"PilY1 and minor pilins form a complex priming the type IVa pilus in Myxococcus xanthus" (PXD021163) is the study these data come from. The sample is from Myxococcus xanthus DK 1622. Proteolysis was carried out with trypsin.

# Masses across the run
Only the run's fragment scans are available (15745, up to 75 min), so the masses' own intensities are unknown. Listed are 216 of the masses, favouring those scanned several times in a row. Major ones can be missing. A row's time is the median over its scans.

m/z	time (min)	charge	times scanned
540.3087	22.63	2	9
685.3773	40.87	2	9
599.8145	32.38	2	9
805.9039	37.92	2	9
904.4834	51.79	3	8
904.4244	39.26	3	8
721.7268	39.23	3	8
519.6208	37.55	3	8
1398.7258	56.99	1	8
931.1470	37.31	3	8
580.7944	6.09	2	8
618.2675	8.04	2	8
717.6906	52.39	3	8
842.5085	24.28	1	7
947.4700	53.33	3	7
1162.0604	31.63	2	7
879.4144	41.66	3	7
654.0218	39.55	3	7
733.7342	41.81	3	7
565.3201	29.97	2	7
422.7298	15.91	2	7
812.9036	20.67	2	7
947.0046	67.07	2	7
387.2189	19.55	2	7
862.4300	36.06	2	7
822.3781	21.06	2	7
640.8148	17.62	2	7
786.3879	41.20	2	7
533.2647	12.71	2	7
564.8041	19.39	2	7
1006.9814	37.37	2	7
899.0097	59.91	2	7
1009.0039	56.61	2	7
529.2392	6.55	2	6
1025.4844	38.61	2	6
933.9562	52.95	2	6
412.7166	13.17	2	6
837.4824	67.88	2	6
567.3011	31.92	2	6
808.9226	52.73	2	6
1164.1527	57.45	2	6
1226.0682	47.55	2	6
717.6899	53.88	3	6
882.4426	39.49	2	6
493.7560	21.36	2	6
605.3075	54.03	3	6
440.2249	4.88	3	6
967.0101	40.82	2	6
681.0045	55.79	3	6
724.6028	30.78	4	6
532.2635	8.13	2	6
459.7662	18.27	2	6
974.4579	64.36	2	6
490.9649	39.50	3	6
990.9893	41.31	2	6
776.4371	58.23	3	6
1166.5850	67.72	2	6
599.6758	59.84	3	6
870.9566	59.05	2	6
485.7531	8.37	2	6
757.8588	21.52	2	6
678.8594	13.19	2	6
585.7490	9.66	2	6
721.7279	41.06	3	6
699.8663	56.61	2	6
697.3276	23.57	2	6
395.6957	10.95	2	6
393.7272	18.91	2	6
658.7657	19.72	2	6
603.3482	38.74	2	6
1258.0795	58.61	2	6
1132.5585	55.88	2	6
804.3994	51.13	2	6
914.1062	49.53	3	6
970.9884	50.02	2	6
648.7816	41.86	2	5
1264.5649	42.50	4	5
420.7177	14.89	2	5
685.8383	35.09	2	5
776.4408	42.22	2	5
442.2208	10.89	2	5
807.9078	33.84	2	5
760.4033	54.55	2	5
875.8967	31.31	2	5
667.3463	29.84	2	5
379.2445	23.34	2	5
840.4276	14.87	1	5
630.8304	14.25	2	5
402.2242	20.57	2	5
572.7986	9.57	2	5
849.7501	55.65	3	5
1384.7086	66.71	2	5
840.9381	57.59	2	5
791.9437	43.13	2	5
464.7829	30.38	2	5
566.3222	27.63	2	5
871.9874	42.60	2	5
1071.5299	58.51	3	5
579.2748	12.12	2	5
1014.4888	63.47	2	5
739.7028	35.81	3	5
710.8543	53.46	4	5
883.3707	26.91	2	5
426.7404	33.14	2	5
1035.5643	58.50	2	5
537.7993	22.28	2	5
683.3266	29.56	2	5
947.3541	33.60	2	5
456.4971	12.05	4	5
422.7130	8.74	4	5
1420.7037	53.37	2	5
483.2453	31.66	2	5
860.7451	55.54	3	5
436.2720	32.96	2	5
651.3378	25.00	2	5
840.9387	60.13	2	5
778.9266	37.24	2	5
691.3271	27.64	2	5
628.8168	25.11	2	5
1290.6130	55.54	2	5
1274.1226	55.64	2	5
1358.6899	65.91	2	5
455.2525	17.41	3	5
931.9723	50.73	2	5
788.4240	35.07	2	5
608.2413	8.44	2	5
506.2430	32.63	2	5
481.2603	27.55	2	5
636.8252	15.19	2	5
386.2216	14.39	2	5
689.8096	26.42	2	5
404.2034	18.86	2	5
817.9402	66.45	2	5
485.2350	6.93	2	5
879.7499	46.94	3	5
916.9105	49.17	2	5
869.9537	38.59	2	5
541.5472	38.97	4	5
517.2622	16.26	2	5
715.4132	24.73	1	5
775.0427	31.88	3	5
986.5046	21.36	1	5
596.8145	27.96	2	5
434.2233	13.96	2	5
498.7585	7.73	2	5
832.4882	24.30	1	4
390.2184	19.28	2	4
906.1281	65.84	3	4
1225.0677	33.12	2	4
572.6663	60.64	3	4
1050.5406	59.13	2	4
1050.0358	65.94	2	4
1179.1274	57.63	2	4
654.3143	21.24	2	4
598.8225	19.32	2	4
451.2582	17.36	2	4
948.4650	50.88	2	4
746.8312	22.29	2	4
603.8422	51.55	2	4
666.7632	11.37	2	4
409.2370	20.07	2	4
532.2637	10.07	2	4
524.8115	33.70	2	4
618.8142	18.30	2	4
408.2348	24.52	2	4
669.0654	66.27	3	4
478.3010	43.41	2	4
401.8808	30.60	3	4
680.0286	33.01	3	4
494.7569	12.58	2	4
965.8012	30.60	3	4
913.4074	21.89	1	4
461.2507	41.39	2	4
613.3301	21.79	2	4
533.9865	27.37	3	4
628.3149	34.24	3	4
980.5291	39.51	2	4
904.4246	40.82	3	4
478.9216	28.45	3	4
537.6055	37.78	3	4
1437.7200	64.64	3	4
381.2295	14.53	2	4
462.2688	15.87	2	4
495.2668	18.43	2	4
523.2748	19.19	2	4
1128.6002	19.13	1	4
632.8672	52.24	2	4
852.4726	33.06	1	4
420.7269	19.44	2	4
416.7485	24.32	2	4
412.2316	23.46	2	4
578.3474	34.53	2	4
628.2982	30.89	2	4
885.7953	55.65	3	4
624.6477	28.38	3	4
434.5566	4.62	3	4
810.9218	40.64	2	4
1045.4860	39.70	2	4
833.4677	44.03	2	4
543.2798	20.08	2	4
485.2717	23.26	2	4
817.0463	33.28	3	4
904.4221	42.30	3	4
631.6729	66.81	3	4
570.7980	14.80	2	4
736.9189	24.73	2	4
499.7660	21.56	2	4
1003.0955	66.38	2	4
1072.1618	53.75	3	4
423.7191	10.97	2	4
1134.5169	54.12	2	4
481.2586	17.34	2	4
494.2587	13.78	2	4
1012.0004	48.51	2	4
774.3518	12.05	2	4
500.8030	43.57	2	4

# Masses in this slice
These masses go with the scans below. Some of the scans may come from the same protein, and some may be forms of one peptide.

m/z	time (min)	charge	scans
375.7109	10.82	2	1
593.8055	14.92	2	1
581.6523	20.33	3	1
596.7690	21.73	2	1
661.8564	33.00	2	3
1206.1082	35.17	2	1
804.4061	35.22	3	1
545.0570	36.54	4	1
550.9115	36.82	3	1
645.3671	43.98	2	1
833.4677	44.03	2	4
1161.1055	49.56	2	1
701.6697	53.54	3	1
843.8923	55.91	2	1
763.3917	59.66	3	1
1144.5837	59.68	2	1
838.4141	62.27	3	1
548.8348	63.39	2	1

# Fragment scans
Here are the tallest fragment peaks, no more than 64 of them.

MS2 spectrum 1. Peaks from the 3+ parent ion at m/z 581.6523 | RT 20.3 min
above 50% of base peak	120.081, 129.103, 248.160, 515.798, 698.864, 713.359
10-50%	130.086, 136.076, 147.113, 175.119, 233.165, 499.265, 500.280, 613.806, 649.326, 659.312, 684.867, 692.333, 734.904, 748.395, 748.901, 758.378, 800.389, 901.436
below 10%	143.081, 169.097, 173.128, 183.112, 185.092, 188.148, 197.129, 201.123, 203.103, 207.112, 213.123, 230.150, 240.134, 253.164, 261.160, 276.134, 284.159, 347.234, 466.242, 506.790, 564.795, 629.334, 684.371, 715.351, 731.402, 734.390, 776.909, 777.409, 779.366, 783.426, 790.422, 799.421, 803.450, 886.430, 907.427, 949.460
Identified fragments: y1-H2O at 129.10, y1-NH3 at 130.09, y1 at 147.11, internal VT-CO at 173.13, internal VT-H2O at 183.11, internal VT at 201.12, y2-H2O at 230.15, y2 at 248.16, b2-NH3 at 253.16, y3 at 347.23, b4 at 499.27, y9-H2O++ at 506.79, y9++ at 515.80, y10-NH3++ at 564.80, b10++ at 613.81, b11++ at 649.33, b12++ at 698.86, b6 at 713.36, b13++ at 748.40, b13++ isotope at 748.90
Peptide matches:
  IRNDVDLREDAVVTK (high, 99%)

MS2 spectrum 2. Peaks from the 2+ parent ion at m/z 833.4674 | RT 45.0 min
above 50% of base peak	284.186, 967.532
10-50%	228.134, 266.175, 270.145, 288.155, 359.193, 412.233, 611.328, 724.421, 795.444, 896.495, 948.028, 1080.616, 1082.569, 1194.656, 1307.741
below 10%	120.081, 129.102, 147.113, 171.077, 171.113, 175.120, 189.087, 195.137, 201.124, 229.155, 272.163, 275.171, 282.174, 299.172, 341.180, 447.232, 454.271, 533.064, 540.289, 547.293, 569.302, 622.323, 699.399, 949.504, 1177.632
Identified fragments: y1-H2O at 129.10, y1 at 147.11, b2-H2O at 171.08, internal VA at 171.11, b2 at 189.09, y2-NH3 at 201.12, internal LN at 228.13, b3-H2O at 270.15, y3 at 275.17, b3 at 288.16, internal ALN at 299.17, b4-H2O at 341.18, b4 at 359.19, y4 at 412.23, b5-H2O at 454.27, y5 at 540.29, y6 at 611.33, b7 at 699.40, y8 at 795.44, y9 at 896.50, y10 at 967.53, y11 at 1080.62, y12-NH3 at 1177.63, y12 at 1194.66, y13 at 1307.74
Peptide matches:
  STVALNLATALAQHGAK (high, 99%)

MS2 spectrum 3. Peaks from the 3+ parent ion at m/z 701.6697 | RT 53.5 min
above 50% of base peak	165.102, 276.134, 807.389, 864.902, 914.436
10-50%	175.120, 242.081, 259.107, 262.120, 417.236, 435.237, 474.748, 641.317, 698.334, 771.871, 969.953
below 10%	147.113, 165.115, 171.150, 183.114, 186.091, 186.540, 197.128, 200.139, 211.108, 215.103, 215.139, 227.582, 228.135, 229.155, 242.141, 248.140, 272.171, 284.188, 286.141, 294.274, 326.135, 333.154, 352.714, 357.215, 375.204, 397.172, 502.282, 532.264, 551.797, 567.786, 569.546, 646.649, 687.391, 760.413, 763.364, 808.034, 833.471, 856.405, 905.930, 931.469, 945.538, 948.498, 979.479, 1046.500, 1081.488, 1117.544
Identified fragments: y1 at 175.12, internal QV-CO at 200.14, internal VD at 215.10, internal QV at 228.14, a2 at 248.14, b2-NH3 at 259.11, internal FN at 262.12, y2 at 272.17, b2 at 276.13, internal VDA at 286.14, internal AFN at 333.15, y5++ at 352.71, b3 at 375.20, y6++ at 417.24, y3 at 435.24, y7++ at 474.75, y8++ at 532.26, y9++ at 567.79, y10++ at 641.32, y5-NH3 at 687.39, y11++ at 698.33, y12-NH3++ at 763.36, y12++ at 771.87, y13++ at 807.39, y6 at 833.47, y14++ at 864.90, y15-NH3++ at 905.93, y15++ at 914.44, y7-NH3 at 931.47, y7 at 948.50, y16-NH3++ at 969.95, y8-NH3 at 1046.50, y9-NH3 at 1117.54
Peptide matches:
  FQVDAFNFADDELRYPR (high, 99%)

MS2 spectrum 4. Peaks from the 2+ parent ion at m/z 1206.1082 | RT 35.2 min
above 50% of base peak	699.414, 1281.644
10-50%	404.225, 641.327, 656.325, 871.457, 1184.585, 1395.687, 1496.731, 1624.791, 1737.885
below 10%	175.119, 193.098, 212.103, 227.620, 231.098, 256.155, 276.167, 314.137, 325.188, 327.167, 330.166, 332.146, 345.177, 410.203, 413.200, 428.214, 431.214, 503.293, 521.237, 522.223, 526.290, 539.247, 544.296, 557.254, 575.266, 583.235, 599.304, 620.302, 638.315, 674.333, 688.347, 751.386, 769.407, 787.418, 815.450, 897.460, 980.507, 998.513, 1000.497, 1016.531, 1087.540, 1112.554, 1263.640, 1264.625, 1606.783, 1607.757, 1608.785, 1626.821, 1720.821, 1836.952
Identified fragments: y1 at 175.12, internal NP at 212.10, internal TE at 231.10, y2 at 276.17, internal PSE at 314.14, b4-H2O at 327.17, internal TEV at 330.17, internal TTE at 332.15, b4 at 345.18, y3 at 404.23, internal TNPP at 410.20, b5-H2O at 428.21, internal VTTE at 431.21, y4 at 503.29, b6-H2O at 557.25, b6 at 575.27, internal PPSEGD at 583.24, y12++ at 641.33, b7-H2O at 656.33, b7 at 674.33, y6 at 699.41, b8-H2O at 769.41, b8 at 787.42, y8 at 871.46, b9-H2O at 897.46, b10-H2O at 998.51, y9 at 1000.50, b10 at 1016.53, y10 at 1087.54, b11-H2O at 1112.55, y11 at 1184.59, y12-H2O at 1263.64, y12-NH3 at 1264.63, y12 at 1281.64, y13 at 1395.69, y14 at 1496.73, y15-H2O at 1606.78, y15-NH3 at 1607.76, y15 at 1624.79, y16 at 1737.89, y17 at 1836.95
Peptide matches:
  GSVTTEVLQTNPPSEGDPVVQTR (high, 99%)

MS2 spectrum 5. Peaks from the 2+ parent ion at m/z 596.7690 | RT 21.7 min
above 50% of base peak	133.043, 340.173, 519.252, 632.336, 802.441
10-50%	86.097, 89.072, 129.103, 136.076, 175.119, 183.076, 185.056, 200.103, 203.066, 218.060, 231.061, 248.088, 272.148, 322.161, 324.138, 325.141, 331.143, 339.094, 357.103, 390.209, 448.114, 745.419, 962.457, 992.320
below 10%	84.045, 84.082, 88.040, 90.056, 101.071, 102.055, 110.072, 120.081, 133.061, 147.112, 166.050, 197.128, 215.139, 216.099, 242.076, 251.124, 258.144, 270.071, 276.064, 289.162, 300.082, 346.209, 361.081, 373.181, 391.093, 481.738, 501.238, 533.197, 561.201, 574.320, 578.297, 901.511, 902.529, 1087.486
Identified fragments: E-H2O immonium at 84.05, L/I immonium at 86.10, a1 at 88.04, E immonium at 102.06, C(cam) immonium at 133.04, y1 at 175.12, a2 at 203.07, internal TN at 216.10, internal C(+57.02)G at 218.06, b2 at 231.06, internal DC(+57.02) at 276.06, y2 at 289.16, internal C(+57.02)GL at 331.14, y3-NH3 at 373.18, y3 at 390.21, b3 at 391.09, b4 at 448.11, y8++ at 481.74, y4-H2O at 501.24, y4 at 519.25, b5 at 561.20, y5 at 632.34, y6 at 745.42, y7 at 802.44
Peptide matches:
  DDC(+57.02)GLLETNR (high, 99%)

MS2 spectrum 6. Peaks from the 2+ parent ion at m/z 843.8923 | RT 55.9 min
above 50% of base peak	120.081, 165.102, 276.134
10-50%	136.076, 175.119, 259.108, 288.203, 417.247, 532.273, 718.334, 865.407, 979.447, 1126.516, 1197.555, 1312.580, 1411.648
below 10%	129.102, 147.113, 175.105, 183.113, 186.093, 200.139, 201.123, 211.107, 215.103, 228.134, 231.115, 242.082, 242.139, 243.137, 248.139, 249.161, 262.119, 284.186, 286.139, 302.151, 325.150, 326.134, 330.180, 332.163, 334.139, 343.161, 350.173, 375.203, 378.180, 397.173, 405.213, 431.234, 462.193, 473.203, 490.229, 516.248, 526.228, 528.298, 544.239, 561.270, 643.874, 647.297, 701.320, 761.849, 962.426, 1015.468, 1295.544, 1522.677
Compared with scan 3, the neutral mass is about 416.22 Da lighter. Shared peaks include scan 3's b2, b3 and y1. Moved by the same mass: that scan's y6 to 417.25 (y3 here), y7 to 532.27 (y4 here).
Identified fragments: F immonium at 120.08, y1 at 175.12, internal QV-CO at 200.14, internal VD at 215.10, internal QV at 228.13, a2 at 248.14, b2-NH3 at 259.11, internal FN at 262.12, b2 at 276.13, internal VDA at 286.14, y2 at 288.20, internal DAF at 334.14, internal QVD at 343.16, b3 at 375.20, y3 at 417.25, b4-NH3 at 473.20, b4 at 490.23, y4 at 532.27, b5-NH3 at 544.24, b5 at 561.27, y5 at 647.30, y6 at 718.33, y13-NH3++ at 761.85, y7 at 865.41, y8-NH3 at 962.43, y8 at 979.45, y9 at 1126.52, y10 at 1197.56, y11-NH3 at 1295.54, y11 at 1312.58, y12 at 1411.65, y13-NH3 at 1522.68
Peptide matches:
  FQVDAFNFADDELR (high, 99%)

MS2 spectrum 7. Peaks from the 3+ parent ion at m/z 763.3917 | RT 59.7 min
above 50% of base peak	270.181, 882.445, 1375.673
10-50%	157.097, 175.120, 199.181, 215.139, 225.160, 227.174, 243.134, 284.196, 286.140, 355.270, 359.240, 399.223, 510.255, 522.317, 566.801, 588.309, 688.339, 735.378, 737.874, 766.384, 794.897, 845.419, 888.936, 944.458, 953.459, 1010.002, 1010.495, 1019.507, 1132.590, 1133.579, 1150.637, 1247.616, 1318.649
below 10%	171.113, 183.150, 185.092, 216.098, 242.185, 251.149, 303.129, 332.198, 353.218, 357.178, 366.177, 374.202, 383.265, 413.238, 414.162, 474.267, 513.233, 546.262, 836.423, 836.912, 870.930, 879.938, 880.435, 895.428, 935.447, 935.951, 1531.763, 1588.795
Identified fragments: b2 at 157.10, internal GL at 171.11, y1 at 175.12, internal LI-CO at 199.18, internal IE-CO at 215.14, internal TGG at 216.10, internal LI at 227.17, a3 at 242.19, internal IE at 243.13, internal LH at 251.15, b3 at 270.18, internal GLI at 284.20, internal STGG at 303.13, a4 at 355.27, internal GADL at 357.18, y3 at 359.24, internal DLH at 366.18, b4 at 383.27, internal GLIE at 413.24, y4 at 474.27, y8++ at 510.26, y9++ at 566.80, y5 at 588.31, y12++ at 688.34, y6 at 735.38, y13++ at 737.87, y14++ at 766.38, y15++ at 794.90, y16-H2O++ at 836.42, y16-NH3++ at 836.91, y16++ at 845.42, y17-H2O++ at 879.94, y17-H2O++ isotope at 880.44, y7 at 882.45, y17++ at 888.94, y18-H2O++ at 944.46, y18++ at 953.46, y19++ at 1010.00, y19++ isotope at 1010.50, y8 at 1019.51, y9 at 1132.59, y10 at 1247.62, y11 at 1318.65, y12 at 1375.67, y14 at 1531.76, y15 at 1588.80
Peptide matches:
  VGLIESTGGVGADLHFFNDALR (high, 99%)

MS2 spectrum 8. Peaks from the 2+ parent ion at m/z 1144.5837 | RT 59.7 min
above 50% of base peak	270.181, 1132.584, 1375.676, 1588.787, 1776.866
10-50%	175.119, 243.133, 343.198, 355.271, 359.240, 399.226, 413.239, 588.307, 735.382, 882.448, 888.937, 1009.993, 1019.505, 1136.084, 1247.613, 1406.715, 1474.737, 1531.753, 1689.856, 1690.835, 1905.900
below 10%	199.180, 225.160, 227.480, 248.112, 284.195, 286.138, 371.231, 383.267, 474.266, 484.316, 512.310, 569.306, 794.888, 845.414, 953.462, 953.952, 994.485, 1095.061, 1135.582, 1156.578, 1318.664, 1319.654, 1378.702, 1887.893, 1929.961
The same neutral mass as scan 7, at another charge and at about the same time. Shared peaks include scan 7's y12, y14, y15, y15++, y16++, y17++, y18++ and y19++.
Identified fragments: y1 at 175.12, internal IE at 243.13, b3 at 270.18, internal GLI at 284.20, a4 at 355.27, y3 at 359.24, b4 at 383.27, internal GLIE at 413.24, y4 at 474.27, a5 at 484.32, b5 at 512.31, y5 at 588.31, y6 at 735.38, y15++ at 794.89, y16++ at 845.41, y7 at 882.45, y17++ at 888.94, y18++ at 953.46, y19++ at 1009.99, y8 at 1019.51, y21++ at 1095.06, y9 at 1132.58, parent-H2O++ at 1135.58, parent-NH3++ at 1136.08, b13 at 1156.58, y10 at 1247.61, y11 at 1318.66, y12 at 1375.68, b15 at 1406.72, y13 at 1474.74, y14 at 1531.75, y15 at 1588.79, y16 at 1689.86, y17 at 1776.87, y18-H2O at 1887.89, y18 at 1905.90, b19 at 1929.96
Peptide matches:
  VGLIESTGGVGADLHFFNDALR (high, 99%)

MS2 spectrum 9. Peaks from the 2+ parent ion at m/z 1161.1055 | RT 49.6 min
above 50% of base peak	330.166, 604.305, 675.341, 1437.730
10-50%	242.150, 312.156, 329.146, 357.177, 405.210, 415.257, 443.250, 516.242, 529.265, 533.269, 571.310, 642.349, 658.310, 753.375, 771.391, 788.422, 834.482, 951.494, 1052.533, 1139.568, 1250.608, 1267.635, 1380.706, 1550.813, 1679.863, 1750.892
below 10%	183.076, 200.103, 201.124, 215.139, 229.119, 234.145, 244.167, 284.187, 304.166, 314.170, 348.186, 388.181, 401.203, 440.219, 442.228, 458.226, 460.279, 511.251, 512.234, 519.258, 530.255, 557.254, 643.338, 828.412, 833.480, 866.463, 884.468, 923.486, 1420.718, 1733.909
Identified fragments: internal QA at 200.10, internal DL-CO at 201.12, b2 at 215.14, internal DL at 229.12, y2 at 234.15, internal LQ at 242.15, b3-H2O at 312.16, internal AEI at 314.17, internal QAE at 329.15, b3 at 330.17, y3 at 348.19, internal DLQ at 357.18, y4-NH3 at 388.18, y4 at 405.21, a4 at 415.26, internal LQAE at 442.23, b4 at 443.25, internal TDLQ at 458.23, y5-NH3 at 516.24, y5 at 533.27, b5 at 571.31, y6 at 604.31, b6 at 642.35, y7-NH3 at 658.31, y7 at 675.34, b7-H2O at 753.38, b7 at 771.39, y8 at 788.42, b8-H2O at 866.46, b8 at 884.47, b9-H2O at 923.49, y9 at 951.49, y10 at 1052.53, y11 at 1139.57, y12-NH3 at 1250.61, y12 at 1267.64, y13 at 1380.71, y14-NH3 at 1420.72, y14 at 1437.73, y15 at 1550.81, y16 at 1679.86, y17 at 1750.89
Peptide matches:
  LTDLQAEIGIQSTYLAAQGNSK (high, 99%)

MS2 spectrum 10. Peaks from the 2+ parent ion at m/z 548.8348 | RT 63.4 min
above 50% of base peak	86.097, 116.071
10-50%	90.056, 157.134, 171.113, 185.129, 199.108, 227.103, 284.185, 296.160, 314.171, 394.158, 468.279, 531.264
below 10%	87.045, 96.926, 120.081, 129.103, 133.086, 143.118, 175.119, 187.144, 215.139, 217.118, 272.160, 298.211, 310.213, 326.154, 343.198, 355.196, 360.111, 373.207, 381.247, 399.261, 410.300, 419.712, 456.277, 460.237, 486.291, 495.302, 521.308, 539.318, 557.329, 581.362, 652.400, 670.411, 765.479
Identified fragments: L/I immonium at 86.10, y1 at 116.07, internal GI-CO at 143.12, a2 at 157.13, internal GI at 171.11, b2 at 185.13, internal LT-CO at 187.14, y2-H2O at 199.11, internal LT at 215.14, y2 at 217.12, internal LTG at 272.16, y3-H2O at 296.16, b3 at 298.21, y3 at 314.17, internal TLTG at 373.21, b4-H2O at 381.25, b4 at 399.26, b7-H2O at 652.40, b7 at 670.41, b8-H2O at 765.48
Peptide matches:
  AILTLTGIPTP (high, 99%)

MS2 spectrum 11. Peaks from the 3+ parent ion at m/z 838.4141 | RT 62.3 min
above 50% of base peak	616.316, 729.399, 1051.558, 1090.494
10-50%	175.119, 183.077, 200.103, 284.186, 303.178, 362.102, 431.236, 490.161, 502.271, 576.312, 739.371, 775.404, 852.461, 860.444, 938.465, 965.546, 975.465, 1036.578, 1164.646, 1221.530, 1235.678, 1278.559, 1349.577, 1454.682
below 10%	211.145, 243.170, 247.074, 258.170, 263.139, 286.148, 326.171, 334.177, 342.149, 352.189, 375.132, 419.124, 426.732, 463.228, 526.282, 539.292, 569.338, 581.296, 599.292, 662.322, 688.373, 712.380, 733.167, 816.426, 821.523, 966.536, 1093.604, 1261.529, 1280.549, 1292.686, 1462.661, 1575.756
Identified fragments: y1 at 175.12, b2-NH3 at 183.08, b2 at 200.10, internal PL at 211.15, internal MD at 247.07, y2-NH3 at 286.15, y2 at 303.18, internal PLD at 326.17, internal MDD at 362.10, internal AGMD at 375.13, internal GMDD at 419.12, y3 at 431.24, internal PLDH at 463.23, y4 at 502.27, b9++ at 526.28, internal PLDHL at 576.31, y5-NH3 at 599.29, y5 at 616.32, b6 at 662.32, b13++ at 712.38, y6 at 729.40, b7 at 775.40, y7 at 860.44, b8 at 938.47, y8 at 975.47, b9 at 1051.56, y9 at 1090.49, b10 at 1164.65, y10 at 1221.53, b11 at 1235.68, y11-NH3 at 1261.53, y11 at 1278.56, b12 at 1292.69, y12 at 1349.58, y13 at 1462.66, y14 at 1575.76
Peptide matches:
  AQPLDHLYLIAGMDDMLNAQQR (high, 99%)

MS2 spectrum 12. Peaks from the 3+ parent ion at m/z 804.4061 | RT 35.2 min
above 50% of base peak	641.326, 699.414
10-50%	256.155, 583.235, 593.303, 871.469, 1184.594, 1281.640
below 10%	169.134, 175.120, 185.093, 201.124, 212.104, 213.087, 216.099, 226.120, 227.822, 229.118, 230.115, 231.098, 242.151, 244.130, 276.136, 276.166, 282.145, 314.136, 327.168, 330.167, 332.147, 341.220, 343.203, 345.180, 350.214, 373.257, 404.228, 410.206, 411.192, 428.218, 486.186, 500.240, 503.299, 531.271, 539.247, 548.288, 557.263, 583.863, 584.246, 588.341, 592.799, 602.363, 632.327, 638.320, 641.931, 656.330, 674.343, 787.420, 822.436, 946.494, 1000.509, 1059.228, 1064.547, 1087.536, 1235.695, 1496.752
Same neutral mass as scan 4, at another charge and at about the same time. Shared peaks include scan 4's y6, y8, y9, y10, y11, y12, y12++ and y14.
Identified fragments: y1 at 175.12, internal PS at 185.09, internal VT at 201.12, internal NP at 212.10, internal DP at 213.09, internal TN at 216.10, b3-H2O at 226.12, internal EV at 229.12, internal QT at 230.12, internal TE at 231.10, internal LQ at 242.15, b3 at 244.13, y2 at 276.17, internal PPS at 282.15, internal PSE at 314.14, b4-H2O at 327.17, internal TEV at 330.17, internal TTE at 332.15, internal VLQ at 341.22, b4 at 345.18, y6++ at 350.21, y3 at 404.23, internal TNPP at 410.21, internal PPSE at 411.19, b5-H2O at 428.22, internal PSEGD at 486.19, y4 at 503.30, b6-H2O at 557.26, internal PPSEGD at 583.24, y11++ at 592.80, y11++ isotope at 593.30, y5 at 602.36, y12-H2O++ at 632.33, y12++ at 641.33, b7-H2O at 656.33, b7 at 674.34, y6 at 699.41, b8 at 787.42, y8 at 871.47, y9 at 1000.51, y10 at 1087.54, y11 at 1184.59, y12 at 1281.64, y14 at 1496.75
Peptide matches:
  GSVTTEVLQTNPPSEGDPVVQTR (high, 99%)

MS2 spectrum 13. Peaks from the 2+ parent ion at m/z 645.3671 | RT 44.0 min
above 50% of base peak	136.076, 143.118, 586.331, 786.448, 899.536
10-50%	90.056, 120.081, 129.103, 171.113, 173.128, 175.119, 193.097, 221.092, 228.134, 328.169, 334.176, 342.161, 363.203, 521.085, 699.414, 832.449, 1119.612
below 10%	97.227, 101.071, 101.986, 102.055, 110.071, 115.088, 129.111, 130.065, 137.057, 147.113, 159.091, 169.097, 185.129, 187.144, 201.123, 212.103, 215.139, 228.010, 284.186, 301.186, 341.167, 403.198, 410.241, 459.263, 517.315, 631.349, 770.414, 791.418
Identified fragments: Y immonium at 136.08, a2 at 143.12, internal PA at 169.10, b2 at 171.11, internal LS-CO at 173.13, y1 at 175.12, internal GY-CO at 193.10, internal LS at 201.12, internal GY at 221.09, b3 at 228.13, internal GYL at 334.18, y6 at 586.33, y7 at 699.41, y8 at 786.45, y9 at 899.54, y11 at 1119.61
Peptide matches:
  AVGYLSIPAVGSR (high, 99%)

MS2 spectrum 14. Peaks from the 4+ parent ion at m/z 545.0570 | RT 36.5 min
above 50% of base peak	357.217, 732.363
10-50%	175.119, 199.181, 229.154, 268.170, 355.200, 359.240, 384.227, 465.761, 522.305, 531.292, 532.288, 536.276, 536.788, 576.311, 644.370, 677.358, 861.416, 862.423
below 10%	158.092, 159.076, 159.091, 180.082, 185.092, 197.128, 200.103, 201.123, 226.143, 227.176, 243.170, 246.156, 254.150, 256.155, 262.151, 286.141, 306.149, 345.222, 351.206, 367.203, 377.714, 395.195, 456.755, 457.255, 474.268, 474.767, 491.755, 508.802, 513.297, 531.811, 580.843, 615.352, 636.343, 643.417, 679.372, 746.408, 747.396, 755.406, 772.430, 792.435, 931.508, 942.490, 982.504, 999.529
Identified fragments: a2 at 158.09, y1 at 175.12, y2 at 246.16, internal LGD at 286.14, y3 at 359.24, y7-H2O++ at 377.71, y4 at 474.27, b9++ at 474.77, b10-H2O++ at 522.31, y5 at 531.29, b11++ at 580.84, y12++ at 615.35, y6 at 644.37, y7-NH3 at 755.41, y7 at 772.43, b9-NH3 at 931.51, y10-H2O at 999.53
Peptide matches:
  QGKPHVVTTIVSSAQLGDIAR (high, 99%)

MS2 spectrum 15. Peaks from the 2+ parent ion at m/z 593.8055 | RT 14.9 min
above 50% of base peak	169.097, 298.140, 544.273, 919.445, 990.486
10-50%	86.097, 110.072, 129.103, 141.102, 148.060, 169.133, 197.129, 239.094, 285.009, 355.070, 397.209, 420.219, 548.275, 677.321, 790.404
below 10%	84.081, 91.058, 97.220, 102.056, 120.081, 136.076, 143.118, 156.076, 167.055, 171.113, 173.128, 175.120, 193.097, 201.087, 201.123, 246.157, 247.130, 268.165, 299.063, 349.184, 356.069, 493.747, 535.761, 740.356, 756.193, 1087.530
Identified fragments: L/I immonium at 86.10, E immonium at 102.06, internal PA-CO at 141.10, internal PA at 169.10, a2 at 169.13, y1 at 175.12, b2 at 197.13, internal AE at 201.09, b3 at 268.17, internal PAE at 298.14, y3 at 349.18, b4 at 397.21, y4 at 420.22, y10-NH3++ at 535.76, y10++ at 544.27, y5 at 548.28, y6 at 677.32, y7 at 790.40, y8 at 919.45, y9 at 990.49, y10 at 1087.53
Peptide matches:
  VPAEIEQASSR (high, 99%)

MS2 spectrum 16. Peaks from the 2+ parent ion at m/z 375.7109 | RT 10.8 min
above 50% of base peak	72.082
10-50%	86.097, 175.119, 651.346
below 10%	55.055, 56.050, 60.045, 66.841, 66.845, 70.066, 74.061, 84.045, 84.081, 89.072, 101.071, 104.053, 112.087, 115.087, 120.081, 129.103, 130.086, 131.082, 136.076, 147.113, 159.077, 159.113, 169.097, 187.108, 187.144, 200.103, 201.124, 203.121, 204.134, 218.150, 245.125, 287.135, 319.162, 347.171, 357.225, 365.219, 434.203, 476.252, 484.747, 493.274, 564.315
Identified fragments: S immonium at 60.05, V immonium at 72.08, Q-NH3 immonium at 84.05, K-NH3 immonium at 84.08, Q immonium at 101.07, F immonium at 120.08, y1-H2O at 129.10, y1-NH3 at 130.09, internal SA-CO at 131.08, y1 at 147.11, internal SA at 159.08, a2 at 159.11, b2-H2O at 169.10, b2 at 187.11, internal AQ at 200.10, y2-NH3 at 201.12, y2 at 218.15, internal SAQ at 287.14, internal AQF at 347.17, y3 at 365.22, internal SAQF at 434.20, y4-NH3 at 476.25, y4 at 493.27, y5 at 564.32, y6 at 651.35
Peptide matches:
  VSAQFAK (high, 99%)

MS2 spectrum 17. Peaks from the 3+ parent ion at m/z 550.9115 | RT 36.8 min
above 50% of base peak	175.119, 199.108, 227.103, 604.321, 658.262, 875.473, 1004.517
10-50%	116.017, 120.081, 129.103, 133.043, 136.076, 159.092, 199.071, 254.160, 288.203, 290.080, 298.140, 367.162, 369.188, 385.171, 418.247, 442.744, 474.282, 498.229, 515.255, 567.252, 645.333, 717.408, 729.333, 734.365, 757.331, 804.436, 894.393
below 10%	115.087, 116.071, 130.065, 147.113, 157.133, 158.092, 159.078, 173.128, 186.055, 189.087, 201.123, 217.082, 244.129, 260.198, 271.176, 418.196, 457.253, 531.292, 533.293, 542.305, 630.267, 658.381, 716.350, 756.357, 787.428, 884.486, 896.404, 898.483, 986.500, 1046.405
Identified fragments: C(cam) immonium at 133.04, y1-NH3 at 158.09, W immonium at 159.09, y1 at 175.12, b2 at 254.16, y2-NH3 at 271.18, y2 at 288.20, b3 at 369.19, y3-NH3 at 457.25, y3 at 474.28, b4 at 498.23, a5 at 630.27, b5 at 658.26, y5-H2O at 716.35, a6 at 729.33, y5 at 734.37, b6 at 757.33, y6 at 894.39, b8 at 1046.41
Peptide matches:
  RPDEC(+57.02)VC(+57.02)EMWLR (high, 99%)

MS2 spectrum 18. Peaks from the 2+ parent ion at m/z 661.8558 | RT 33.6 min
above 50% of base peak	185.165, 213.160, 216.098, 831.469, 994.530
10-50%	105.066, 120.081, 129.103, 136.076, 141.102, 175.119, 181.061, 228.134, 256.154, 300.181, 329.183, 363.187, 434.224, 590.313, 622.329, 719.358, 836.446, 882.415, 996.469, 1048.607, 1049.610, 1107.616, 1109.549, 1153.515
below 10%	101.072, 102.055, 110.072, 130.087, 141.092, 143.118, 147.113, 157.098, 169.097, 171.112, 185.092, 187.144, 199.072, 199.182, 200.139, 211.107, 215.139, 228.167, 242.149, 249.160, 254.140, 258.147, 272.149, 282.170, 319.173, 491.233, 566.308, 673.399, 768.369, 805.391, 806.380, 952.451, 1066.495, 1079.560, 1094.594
Identified fragments: Q immonium at 101.07, Y immonium at 136.08, y1 at 175.12, b2-NH3 at 199.07, b2 at 216.10, internal ISG at 258.15, y3 at 319.17, b3 at 329.18, y6 at 673.40, y8 at 831.47, y9 at 994.53, y10 at 1107.62
Peptide matches:
  SQLYGTLQISGR (fairly high, 90%)
Probably co-isolated: LVINYEGVASEK/2 at m/z 661.35, with y1 at 147.11, b2 at 213.16, y3 at 363.19, y4 at 434.22, y6 at 590.31, y7 at 719.36, y8 at 882.42, y9 at 996.47, y10 at 1109.55

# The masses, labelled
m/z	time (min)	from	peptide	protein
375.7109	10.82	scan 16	VSAQFAK	Mce family protein (Q1D618)
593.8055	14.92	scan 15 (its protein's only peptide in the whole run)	VPAEIEQASSR	M3 family oligoendopeptidase (Q1D6F0) (rests on one peptide)
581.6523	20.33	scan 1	IRNDVDLREDAVVTK	Mce family protein (Q1D618)
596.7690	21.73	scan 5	DDC(+57.02)GLLETNR	Uncharacterized protein (Q1D985)
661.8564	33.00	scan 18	SQLYGTLQISGR	Uncharacterized protein (Q1D985)
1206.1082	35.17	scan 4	GSVTTEVLQTNPPSEGDPVVQTR	Mce family protein (Q1D618)
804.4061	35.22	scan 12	GSVTTEVLQTNPPSEGDPVVQTR	Mce family protein (Q1D618)
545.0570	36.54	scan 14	QGKPHVVTTIVSSAQLGDIAR	Phosphoglucomutase/phosphomannomutase (Q1D0G8)
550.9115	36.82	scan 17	RPDEC(+57.02)VC(+57.02)EMWLR	Uncharacterized protein (Q1D985)
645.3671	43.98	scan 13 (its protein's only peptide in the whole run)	AVGYLSIPAVGSR	Serine protease (Q1D5C9) (rests on one peptide)
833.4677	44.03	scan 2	STVALNLATALAQHGAK	Iron-sulfur cluster carrier protein (Q1D5T8)
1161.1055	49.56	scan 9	LTDLQAEIGIQSTYLAAQGNSK	Mce family protein (Q1D618)
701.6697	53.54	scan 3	FQVDAFNFADDELRYPR	Mce family protein (Q1D618)
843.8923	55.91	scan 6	FQVDAFNFADDELR	Mce family protein (Q1D618)
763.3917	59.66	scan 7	VGLIESTGGVGADLHFFNDALR	Mce family protein (Q1D618)
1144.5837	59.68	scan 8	VGLIESTGGVGADLHFFNDALR	Mce family protein (Q1D618)
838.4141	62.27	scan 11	AQPLDHLYLIAGMDDMLNAQQR	Mce family protein (Q1D618)
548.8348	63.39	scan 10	AILTLTGIPTP	Mce family protein (Q1D618)

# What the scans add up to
- Scans 1, 3, 4, 6, 7, 8, 9, 10, 11, 12 and 16: 9 peptides of Mce family protein (MXAN_3719, Q1D618). These scans cover residues 83-97, 313-334, 359-381, 390-396, 405-443, 450-471 and 499-509 of its 509 residues.
- Scans 5, 17 and 18: 3 peptides of Uncharacterized protein (MXAN_2569, Q1D985). These scans cover residues 75-96 and 169-180 of its 194 residues.